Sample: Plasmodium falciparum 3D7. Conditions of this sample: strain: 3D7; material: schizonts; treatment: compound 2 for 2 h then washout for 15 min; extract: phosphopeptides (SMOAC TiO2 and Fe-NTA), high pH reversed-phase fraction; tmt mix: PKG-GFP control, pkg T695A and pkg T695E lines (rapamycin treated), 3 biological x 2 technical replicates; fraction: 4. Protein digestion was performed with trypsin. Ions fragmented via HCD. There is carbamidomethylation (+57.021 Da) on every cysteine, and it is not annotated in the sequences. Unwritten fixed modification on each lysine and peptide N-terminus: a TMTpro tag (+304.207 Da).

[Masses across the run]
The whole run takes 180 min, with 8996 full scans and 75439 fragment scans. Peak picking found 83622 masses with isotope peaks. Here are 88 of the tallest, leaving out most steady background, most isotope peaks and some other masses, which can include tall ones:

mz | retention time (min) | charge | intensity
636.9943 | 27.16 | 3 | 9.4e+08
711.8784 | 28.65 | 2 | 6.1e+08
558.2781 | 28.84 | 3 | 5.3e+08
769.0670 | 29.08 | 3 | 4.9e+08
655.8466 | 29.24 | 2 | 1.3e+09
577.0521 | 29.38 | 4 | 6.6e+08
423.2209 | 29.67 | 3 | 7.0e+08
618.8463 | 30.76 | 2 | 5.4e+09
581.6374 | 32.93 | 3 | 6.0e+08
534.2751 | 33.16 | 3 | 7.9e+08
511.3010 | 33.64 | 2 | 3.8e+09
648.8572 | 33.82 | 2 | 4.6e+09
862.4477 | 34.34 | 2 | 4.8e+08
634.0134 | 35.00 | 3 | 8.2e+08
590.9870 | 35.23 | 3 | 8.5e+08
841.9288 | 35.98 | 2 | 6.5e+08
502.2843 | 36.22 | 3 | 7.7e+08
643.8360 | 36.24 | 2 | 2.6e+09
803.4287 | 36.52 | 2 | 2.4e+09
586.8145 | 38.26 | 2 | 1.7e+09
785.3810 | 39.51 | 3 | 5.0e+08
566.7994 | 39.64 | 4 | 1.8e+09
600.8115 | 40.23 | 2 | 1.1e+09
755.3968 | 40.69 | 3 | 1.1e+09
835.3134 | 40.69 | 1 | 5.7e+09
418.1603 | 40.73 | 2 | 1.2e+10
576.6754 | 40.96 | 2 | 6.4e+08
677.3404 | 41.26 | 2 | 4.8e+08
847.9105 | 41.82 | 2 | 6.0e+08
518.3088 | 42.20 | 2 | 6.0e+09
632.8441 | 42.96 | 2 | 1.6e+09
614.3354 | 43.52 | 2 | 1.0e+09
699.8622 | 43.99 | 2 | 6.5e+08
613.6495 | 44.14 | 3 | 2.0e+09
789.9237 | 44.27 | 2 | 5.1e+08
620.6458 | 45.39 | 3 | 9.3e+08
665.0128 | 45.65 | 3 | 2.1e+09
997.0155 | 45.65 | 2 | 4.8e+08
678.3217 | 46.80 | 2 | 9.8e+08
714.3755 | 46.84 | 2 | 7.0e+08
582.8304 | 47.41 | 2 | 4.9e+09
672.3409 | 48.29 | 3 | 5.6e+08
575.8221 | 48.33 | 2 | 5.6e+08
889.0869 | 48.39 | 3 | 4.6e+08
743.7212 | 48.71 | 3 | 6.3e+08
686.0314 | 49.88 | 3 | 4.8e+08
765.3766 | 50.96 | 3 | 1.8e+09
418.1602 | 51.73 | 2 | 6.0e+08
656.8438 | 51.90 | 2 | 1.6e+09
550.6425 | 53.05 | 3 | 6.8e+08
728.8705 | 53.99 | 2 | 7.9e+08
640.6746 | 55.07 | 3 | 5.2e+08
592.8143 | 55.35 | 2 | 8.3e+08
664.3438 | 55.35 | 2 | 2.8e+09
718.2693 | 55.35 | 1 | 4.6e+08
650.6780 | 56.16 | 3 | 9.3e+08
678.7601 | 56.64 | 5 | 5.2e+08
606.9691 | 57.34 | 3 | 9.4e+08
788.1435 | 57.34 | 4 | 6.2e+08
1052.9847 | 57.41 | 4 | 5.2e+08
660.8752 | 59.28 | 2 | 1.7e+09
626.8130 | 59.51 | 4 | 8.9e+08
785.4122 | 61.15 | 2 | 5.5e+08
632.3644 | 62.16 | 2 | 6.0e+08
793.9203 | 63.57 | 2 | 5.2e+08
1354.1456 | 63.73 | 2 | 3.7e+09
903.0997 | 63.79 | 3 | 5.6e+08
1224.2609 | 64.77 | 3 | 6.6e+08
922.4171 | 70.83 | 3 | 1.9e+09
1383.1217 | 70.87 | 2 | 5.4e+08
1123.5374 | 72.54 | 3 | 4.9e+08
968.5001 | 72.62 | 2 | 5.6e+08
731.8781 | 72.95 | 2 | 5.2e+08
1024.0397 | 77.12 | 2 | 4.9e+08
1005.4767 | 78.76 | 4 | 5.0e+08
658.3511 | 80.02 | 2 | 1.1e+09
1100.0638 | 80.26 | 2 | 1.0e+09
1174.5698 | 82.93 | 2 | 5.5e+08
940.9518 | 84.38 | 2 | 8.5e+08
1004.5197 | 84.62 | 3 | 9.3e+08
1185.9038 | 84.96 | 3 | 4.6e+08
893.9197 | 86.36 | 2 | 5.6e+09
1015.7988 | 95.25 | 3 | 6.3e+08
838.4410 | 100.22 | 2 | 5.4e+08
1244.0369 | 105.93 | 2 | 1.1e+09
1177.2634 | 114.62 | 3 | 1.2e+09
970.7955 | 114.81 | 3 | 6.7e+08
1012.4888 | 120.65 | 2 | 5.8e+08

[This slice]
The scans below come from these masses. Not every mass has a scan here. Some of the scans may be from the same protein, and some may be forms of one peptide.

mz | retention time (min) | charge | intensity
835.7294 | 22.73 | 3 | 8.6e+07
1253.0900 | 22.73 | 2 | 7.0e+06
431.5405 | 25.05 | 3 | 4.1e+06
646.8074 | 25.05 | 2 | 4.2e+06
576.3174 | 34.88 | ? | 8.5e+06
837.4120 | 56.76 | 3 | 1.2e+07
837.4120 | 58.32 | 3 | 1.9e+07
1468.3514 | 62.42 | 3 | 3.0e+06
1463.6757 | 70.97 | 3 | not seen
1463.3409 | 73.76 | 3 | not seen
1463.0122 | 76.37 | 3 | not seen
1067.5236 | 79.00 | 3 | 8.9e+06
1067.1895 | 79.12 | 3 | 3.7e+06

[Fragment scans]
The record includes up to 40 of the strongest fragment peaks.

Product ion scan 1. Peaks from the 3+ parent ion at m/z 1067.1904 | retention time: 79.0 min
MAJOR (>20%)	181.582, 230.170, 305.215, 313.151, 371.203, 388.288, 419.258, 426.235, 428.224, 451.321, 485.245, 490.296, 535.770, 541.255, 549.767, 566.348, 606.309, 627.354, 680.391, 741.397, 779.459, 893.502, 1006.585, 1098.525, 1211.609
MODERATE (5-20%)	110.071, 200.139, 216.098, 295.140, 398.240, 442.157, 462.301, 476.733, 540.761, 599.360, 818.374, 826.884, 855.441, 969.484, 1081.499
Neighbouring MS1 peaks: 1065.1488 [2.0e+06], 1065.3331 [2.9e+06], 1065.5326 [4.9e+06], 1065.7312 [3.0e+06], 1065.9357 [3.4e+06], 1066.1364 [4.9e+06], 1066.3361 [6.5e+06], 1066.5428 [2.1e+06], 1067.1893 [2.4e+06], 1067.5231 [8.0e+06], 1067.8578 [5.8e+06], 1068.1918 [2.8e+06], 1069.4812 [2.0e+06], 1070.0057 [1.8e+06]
Rank 1: NAHNNNEISS[+79.9663]STDPTNIINVNDK [0.30]; alternatively NAHNNNEISSS[+79.9663]TDPTNIINVNDK [0.25]; alternatively NAHNNNEISSST[+79.9663]DPTNIINVNDK [0.20]; alternatively NAHNNNEISSSTDPT[+79.9663]NIINVNDK [0.15]; alternatively none of these [0.10]
Ions assigned for the first candidate: 549.767 [b7^2], 451.321 [y1], 893.502 [y5], 680.391 [y3], 313.151 [PTN internal], 627.354 [b3], 1098.525 [b7], 490.296 [b2], 541.255 [b7-NH3^2], 305.215 [cleaved tag], 1211.609 [b8], 485.245 [b6^2], 419.258 [b1], 779.459 [y4], 1006.585 [y6], 426.235 [PTNI internal], 566.348 [y2], 606.309 [b8^2], 741.397 [b4], 428.224 [b5^2], 371.203 [b4^2], 599.360 [a3], 216.098 [TN internal], 295.140 [PTN-H2O internal], 110.071 [immonium H], 855.441 [b5], 540.761 [b7-H2O^2], 969.484 [b6], 476.733 [b6-NH3^2], 1081.499 [b7-NH3], 462.301 [a2]

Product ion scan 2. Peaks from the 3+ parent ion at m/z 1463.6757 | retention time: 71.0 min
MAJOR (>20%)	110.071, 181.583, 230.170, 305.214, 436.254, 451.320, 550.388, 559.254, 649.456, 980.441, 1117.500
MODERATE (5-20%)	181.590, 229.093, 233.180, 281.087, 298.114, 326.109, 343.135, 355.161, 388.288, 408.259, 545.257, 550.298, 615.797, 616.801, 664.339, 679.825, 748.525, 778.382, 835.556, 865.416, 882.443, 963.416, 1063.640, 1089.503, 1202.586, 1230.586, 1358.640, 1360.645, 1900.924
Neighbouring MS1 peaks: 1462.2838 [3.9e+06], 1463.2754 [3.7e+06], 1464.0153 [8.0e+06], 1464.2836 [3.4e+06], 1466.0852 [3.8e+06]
Rank 1: MNNNSDHLQQN[+0.9840]GVM[+15.9949]NLNS[+79.9663]NNVENNNNNNSVVVK isolated at M+1 [0.30]; alternatively MNNNSDHLQQNGVM[+15.9949]NLNS[+79.9663]NNVENNNN[+0.9840]NNSVVVK isolated at M+1 [0.10]; alternatively MNNNSDHLQQNGVM[+15.9949]NLNS[+79.9663]N[+0.9840]NVENNNNNNSVVVK isolated at M+1 [0.05]; alternatively MNNNSDHLQQNGVM[+15.9949]NLN[+0.9840]S[+79.9663]NNVENNNNNNSVVVK isolated at M+1 [0.05]; alternatively none of these [0.50]
Ions assigned for the first candidate: 451.320 [y1], 550.388 [y2], 649.456 [y3], 980.441 [b6], 1117.500 [b7], 110.071 [immonium H], 305.214 [cleaved tag], 436.254 [b1], 559.254 [b7^2], 835.556 [y5], 550.298 [b2], 1089.503 [a7], 664.339 [b3], 963.416 [b6-NH3], 865.416 [b5], 1202.586 [a8], 748.525 [y4], 778.382 [b4], 1230.586 [b8], 229.093 [NN internal], 679.825 [b9^2], 408.259 [a1], 1063.640 [y7], 343.135 [NNN internal], 1358.640 [b9], 615.797 [b8^2]

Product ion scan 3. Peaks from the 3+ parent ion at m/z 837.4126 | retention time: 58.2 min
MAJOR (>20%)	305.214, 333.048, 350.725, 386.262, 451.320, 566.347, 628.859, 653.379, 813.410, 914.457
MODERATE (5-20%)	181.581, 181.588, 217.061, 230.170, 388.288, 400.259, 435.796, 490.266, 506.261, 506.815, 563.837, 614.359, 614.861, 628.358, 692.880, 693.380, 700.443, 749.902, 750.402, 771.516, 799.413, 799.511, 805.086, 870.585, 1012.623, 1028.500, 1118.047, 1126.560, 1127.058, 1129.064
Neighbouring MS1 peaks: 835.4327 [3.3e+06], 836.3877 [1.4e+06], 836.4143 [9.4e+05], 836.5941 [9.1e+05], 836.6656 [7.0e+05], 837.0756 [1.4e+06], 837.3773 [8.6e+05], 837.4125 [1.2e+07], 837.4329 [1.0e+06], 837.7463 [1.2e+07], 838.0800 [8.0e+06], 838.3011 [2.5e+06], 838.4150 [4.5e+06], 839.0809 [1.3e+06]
Rank 1: RLGS[+79.9663]VVNNEENTCSDK [0.99]
Ions assigned: 451.320 [y1], 653.379 [y3], 350.725 [b4-H3PO4^2], 813.410 [y4], 566.347 [y2], 628.859 [b9-H3PO4^2 M+1], 914.457 [y5], 305.214 [cleaved tag], 563.837 [b8-H3PO4^2], 700.443 [b4-H3PO4], 1028.500 [y6], 693.380 [b10-H3PO4^2 M+1], 628.358 [b9-H3PO4^2], 490.266 [b6-NH3^2], 400.259 [b5-H3PO4^2], 506.815 [b7-H3PO4^2], 692.880 [b10-H3PO4^2], 1012.623 [b7-H3PO4], 799.511 [b5-H3PO4], 749.902 [b11-H3PO4^2]

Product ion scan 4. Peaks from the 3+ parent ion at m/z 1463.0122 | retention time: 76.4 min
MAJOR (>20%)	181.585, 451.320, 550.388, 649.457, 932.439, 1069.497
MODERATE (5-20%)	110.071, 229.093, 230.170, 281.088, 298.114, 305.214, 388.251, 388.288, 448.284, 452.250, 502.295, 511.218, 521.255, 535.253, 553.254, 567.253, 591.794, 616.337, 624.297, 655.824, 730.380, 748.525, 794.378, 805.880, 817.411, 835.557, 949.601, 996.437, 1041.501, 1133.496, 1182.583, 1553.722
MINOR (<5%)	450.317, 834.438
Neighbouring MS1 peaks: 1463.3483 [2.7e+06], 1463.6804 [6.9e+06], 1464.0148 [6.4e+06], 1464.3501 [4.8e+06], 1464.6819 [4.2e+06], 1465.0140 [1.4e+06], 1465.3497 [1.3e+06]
Rank 1: M[+15.9949]NNNSDHLQQNGVMNLNS[+79.9663]NNVENNNNNNSVVVK [0.90]
Ions assigned: 451.320 [y1], 649.457 [y3], 550.388 [y2], 932.439 [b6-CH4SO], 1069.497 [b7-CH4SO], 305.214 [cleaved tag], 110.071 [immonium H], 835.557 [y5], 996.437 [b6], 567.253 [b7^2], 748.525 [y4], 1133.496 [b7], 730.380 [b4-CH4SO], 949.601 [y6], 229.093 [NN internal], 616.337 [b3-CH4SO], 817.411 [b5-CH4SO], 452.250 [b1], 502.295 [b2-CH4SO], 1182.583 [b8-CH4SO], 794.378 [b4]

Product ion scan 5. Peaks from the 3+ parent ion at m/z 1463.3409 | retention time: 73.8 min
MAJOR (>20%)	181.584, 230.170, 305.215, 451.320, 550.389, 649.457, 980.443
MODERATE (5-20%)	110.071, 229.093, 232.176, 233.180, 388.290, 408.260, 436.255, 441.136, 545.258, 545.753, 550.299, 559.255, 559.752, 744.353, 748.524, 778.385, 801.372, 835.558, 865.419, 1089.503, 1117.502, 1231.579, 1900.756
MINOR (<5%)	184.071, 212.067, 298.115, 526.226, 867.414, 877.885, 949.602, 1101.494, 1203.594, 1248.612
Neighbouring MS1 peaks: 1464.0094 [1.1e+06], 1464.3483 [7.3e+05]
Compared with scan 4, the neutral mass is about 0.99 Da heavier. Recurring here: scan 4's y1, y2, y3, y4, y5 and y6.
Rank 1: MNNNSDHLQQN[+0.9840]GVM[+15.9949]NLNS[+79.9663]NNVENNNNNNSVVVK [0.60]; alternatively MNNNSDHLQQ[+0.9840]NGVM[+15.9949]NLNS[+79.9663]NNVENNNNNNSVVVK [0.10]; alternatively MNNNSDHLQ[+0.9840]QNGVM[+15.9949]NLNS[+79.9663]NNVENNNNNNSVVVK [0.05]; alternatively none of these [0.25]
Ions assigned for the first candidate: 451.320 [y1], 550.389 [y2], 649.457 [y3], 980.443 [b6], 305.215 [cleaved tag], 1117.502 [b7], 778.385 [b4], 748.524 [y4], 110.071 [immonium H], 229.093 [NN internal], 801.372 [b11^2], 550.299 [b2], 408.260 [a1], 436.255 [b1], 835.558 [y5], 865.419 [b5], 1089.503 [a7], 559.255 [b7^2], 949.602 [y6]

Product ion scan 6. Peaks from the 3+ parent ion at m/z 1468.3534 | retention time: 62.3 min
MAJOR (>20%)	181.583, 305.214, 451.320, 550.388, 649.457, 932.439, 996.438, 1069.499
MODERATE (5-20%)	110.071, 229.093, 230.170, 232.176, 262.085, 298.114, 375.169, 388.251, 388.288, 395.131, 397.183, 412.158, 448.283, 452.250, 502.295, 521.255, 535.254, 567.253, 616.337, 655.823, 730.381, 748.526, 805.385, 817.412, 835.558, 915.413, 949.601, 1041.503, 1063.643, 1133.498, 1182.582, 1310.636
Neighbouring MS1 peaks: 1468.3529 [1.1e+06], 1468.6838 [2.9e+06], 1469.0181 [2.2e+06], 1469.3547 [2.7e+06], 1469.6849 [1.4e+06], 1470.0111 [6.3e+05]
Relative to scan 4, this peptide measures about 16.02 Da heavier. The peaks in common include that scan's b7, b7^2, y1, y2, y3, y4, y5 and y6.
Rank 1: M[+15.9949]NNNSDHLQQNGVM[+15.9949]NLNS[+79.9663]NNVENNNNNNSVVVK [0.90]
Ions assigned: 451.320 [y1], 550.388 [y2], 649.457 [y3], 932.439 [b6-CH4SO], 1069.499 [b7-CH4SO], 996.438 [b6], 305.214 [cleaved tag], 835.558 [y5], 748.526 [y4], 110.071 [immonium H], 730.381 [b4-CH4SO], 1133.498 [b7], 1182.582 [b8-CH4SO], 567.253 [b7^2], 229.093 [NN internal], 1063.643 [y7], 616.337 [b3-CH4SO], 395.131 [LNS[+79.9663] internal], 949.601 [y6], 502.295 [b2-CH4SO], 817.412 [b5-CH4SO], 452.250 [b1], 262.085 [M[+15.9949]N internal], 375.169 [M[+15.9949]NL internal], 1310.636 [b9-CH4SO]

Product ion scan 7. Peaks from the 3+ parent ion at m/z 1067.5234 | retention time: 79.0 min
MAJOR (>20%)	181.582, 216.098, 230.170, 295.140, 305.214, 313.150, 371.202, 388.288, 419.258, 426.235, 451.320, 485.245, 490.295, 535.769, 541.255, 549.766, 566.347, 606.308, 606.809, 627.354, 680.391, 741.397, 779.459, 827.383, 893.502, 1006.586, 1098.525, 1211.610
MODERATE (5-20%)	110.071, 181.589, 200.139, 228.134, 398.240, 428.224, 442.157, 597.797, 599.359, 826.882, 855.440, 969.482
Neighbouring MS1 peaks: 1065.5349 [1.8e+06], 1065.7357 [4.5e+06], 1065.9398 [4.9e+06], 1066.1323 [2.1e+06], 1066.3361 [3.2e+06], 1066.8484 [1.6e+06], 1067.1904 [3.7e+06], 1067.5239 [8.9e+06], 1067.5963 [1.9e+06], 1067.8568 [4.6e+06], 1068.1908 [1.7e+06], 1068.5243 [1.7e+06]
Rank 1: NAHNNNEISS[+79.9663]STDPTNIINVNDK isolated at M+1 [0.30]; alternatively NAHNNNEISSS[+79.9663]TDPTNIINVNDK isolated at M+1 [0.25]; alternatively NAHNNNEIS[+79.9663]SSTDPTNIINVNDK isolated at M+1 [0.15]; alternatively NAHNNNEISSST[+79.9663]DPTNIINVNDK isolated at M+1 [0.15]; alternatively none of these [0.15]
Ions assigned for the first candidate: 549.766 [b7^2], 451.320 [y1], 680.391 [y3], 893.502 [y5], 313.150 [PTN internal], 627.354 [b3], 490.295 [b2], 305.214 [cleaved tag], 1098.525 [b7], 1211.610 [b8], 606.809 [b8^2 M+1], 1006.586 [y6], 419.258 [b1], 606.308 [b8^2], 541.255 [b7-NH3^2], 566.347 [y2], 426.235 [PTNI internal], 216.098 [TN internal], 485.245 [b6^2], 779.459 [y4], 295.140 [PTN-H2O internal], 371.202 [b4^2], 741.397 [b4], 599.359 [a3], 428.224 [b5^2], 110.071 [immonium H], 597.797 [b8-NH3^2], 855.440 [b5], 969.482 [b6], 228.134 [NI internal], 200.139 [NI-CO internal]

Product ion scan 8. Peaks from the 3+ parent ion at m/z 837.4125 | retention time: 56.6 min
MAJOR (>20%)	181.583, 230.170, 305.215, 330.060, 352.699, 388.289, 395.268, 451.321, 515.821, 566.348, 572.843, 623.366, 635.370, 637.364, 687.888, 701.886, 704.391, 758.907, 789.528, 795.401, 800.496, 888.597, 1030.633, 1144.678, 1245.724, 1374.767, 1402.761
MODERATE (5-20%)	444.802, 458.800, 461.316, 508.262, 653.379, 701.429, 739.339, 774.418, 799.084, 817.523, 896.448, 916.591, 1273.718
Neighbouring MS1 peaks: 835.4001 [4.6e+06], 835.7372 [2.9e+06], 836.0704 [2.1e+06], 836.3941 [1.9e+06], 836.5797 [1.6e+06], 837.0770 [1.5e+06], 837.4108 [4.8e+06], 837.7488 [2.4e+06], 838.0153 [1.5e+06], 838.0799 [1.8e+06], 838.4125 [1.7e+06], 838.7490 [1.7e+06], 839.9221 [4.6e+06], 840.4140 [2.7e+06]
Rank 1: RLGSVVNNEENTCS[+79.9663]DK [0.90]; alternatively RLGSVVNNEENT[+79.9663]CSDK [0.05]
Ions assigned for the first candidate: 451.321 [y1], 637.364 [b9^2], 305.215 [cleaved tag], 635.370 [y3-H3PO4], 566.348 [y2], 701.886 [b10^2], 572.843 [b8^2], 758.907 [b11^2], 515.821 [b7^2], 789.528 [a5], 888.597 [a6], 1245.724 [a9], 795.401 [y4-H3PO4], 800.496 [b5-NH3], 1374.767 [a10], 1402.761 [b10], 1030.633 [b7], 1144.678 [b8], 896.448 [y5-H3PO4], 461.316 [b1], 817.523 [b5], 701.429 [b4-NH3], 1273.718 [b9], 458.800 [b6^2], 916.591 [b6]

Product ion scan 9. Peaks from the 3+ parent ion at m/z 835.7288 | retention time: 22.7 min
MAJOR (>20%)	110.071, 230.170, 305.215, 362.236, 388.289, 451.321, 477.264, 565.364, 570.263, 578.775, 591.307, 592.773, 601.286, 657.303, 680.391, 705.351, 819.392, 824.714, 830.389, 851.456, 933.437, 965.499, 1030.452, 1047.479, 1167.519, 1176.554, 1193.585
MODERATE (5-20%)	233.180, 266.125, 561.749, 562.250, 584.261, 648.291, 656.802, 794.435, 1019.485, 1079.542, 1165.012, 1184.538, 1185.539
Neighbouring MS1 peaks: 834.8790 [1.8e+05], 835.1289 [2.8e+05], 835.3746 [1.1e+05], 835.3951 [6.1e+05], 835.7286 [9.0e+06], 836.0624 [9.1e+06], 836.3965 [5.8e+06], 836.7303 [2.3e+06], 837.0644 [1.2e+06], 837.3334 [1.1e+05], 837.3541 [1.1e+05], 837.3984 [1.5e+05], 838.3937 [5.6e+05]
Rank 1: GDNNNNNHQNNNGNDNK [0.99]
Ions assigned: 110.071 [immonium H], 565.364 [y2], 1047.479 [b7], 477.264 [b2], 305.215 [cleaved tag], 451.321 [y1], 851.456 [y5], 933.437 [b6], 592.773 [b8^2], 705.351 [b4], 819.392 [b5], 680.391 [y3], 657.303 [b9^2 M+1], 591.307 [b3], 965.499 [y6], 1193.585 [y8], 1030.452 [b7-NH3], 1167.519 [b8-NH3], 362.236 [b1], 1176.554 [y8-NH3], 656.802 [b9^2], 1079.542 [y7], 794.435 [y4], 648.291 [b9-NH3^2], 266.125 [HQ internal], 1185.539 [b8 M+1], 584.261 [b8-NH3^2], 1184.538 [b8], 1019.485 [a7]

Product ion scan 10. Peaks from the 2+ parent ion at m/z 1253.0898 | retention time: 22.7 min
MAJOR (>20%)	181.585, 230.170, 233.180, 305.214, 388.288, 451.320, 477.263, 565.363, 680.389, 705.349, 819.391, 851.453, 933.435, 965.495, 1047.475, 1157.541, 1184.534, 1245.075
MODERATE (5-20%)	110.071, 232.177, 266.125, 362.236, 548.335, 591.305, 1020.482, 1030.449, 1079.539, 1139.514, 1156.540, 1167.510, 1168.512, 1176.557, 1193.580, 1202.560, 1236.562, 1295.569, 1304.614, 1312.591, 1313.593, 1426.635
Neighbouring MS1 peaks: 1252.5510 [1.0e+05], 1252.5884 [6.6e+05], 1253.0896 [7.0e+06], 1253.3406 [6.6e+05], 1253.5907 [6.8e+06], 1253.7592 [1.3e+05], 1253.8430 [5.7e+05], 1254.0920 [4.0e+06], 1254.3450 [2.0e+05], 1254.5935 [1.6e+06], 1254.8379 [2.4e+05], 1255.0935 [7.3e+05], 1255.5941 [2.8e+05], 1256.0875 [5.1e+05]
The same neutral mass as scan 9, at another charge and at about the same time. Shared peaks include scan 9's b8, y1, y2, y3, y5, y6, y7 and y8.
Rank 1: GDNNNNNHQNNNGNDNK [0.99]
Ions assigned: 565.363 [y2], 477.263 [b2], 305.214 [cleaved tag], 451.320 [y1], 1047.475 [b7], 1184.534 [b8], 819.391 [b5], 933.435 [b6], 851.453 [y5], 705.349 [b4], 680.389 [y3], 965.495 [y6], 1157.541 [a8 M+1], 1168.512 [b8-NH3 M+1], 362.236 [b1], 1167.510 [b8-NH3], 1030.449 [b7-NH3], 1193.580 [y8], 1313.593 [b9 M+1], 591.305 [b3], 1312.591 [b9], 1304.614 [y9-NH3], 266.125 [HQ internal], 1156.540 [a8], 1079.539 [y7], 110.071 [immonium H], 1176.557 [y8-NH3], 1426.635 [b10], 548.335 [y2-NH3], 1295.569 [b9-NH3]

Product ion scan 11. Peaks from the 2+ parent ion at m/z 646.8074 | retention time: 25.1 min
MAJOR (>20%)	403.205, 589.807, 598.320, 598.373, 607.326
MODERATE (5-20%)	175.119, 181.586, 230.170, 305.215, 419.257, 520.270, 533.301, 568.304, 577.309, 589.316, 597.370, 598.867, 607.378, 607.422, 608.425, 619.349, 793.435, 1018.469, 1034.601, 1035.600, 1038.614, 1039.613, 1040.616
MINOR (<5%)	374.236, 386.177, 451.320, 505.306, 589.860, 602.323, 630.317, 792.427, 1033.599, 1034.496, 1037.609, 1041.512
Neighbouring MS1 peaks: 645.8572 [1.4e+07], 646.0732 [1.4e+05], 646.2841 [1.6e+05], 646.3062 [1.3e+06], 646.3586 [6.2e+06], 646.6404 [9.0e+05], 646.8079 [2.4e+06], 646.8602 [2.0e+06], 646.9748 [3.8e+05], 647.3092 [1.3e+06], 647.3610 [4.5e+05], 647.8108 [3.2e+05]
Rank 1: RFS[+79.9663]DNGGR [0.90]
Ions assigned: 403.205 [y4], 175.119 [y1], 305.215 [cleaved tag], 792.427 [b4-H3PO4], 386.177 [y4-NH3]

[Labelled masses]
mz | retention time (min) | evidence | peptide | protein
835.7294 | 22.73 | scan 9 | GDNNNNNHQNNNGNDNK | M1AAP
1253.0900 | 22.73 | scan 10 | GDNNNNNHQNNNGNDNK | M1AAP
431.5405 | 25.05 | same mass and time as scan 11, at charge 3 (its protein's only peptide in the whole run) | RFS[+79.9663]DNGGR | RPS30 (rests on one peptide)
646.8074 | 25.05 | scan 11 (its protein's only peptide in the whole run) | RFS[+79.9663]DNGGR | RPS30 (rests on one peptide)
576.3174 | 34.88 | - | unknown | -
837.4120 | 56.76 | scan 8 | RLGSVVNNEENTCS[+79.9663]DK (site uncertain) | M1AAP
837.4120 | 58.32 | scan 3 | RLGS[+79.9663]VVNNEENTCSDK | M1AAP
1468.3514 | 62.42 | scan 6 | M[+15.9949]NNNSDHLQQNGVM[+15.9949]NLNS[+79.9663]NNVENNNNNNSVVVK | M1AAP
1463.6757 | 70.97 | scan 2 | MNNNSDHLQQN[+0.9840]GVM[+15.9949]NLNS[+79.9663]NNVENNNNNNSVVVK isolated at M+1 (only a guess) | M1AAP, if the peptide is right
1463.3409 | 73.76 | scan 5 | MNNNSDHLQQN[+0.9840]GVM[+15.9949]NLNS[+79.9663]NNVENNNNNNSVVVK (uncertain) | M1AAP, if the peptide is right
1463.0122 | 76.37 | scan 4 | M[+15.9949]NNNSDHLQQNGVMNLNS[+79.9663]NNVENNNNNNSVVVK | M1AAP
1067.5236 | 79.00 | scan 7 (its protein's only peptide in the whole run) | NAHNNNEISS[+79.9663]STDPTNIINVNDK isolated at M+1 (site uncertain) | Glutamic acid-rich protein GARP (Q9U0N1) (rests on one peptide)
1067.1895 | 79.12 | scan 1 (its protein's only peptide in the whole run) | NAHNNNEISS[+79.9663]STDPTNIINVNDK (site uncertain) | Glutamic acid-rich protein GARP (Q9U0N1) (rests on one peptide)

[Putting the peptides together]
- Scans 3, 4, 6, 8, 9 and 10: 3 peptides of Aminopeptidase N (M1AAP, O96935). These scans cover residues 110-126, 128-143 and 160-192 of its 1085 residues. Scans 2 and 5 may belong here too.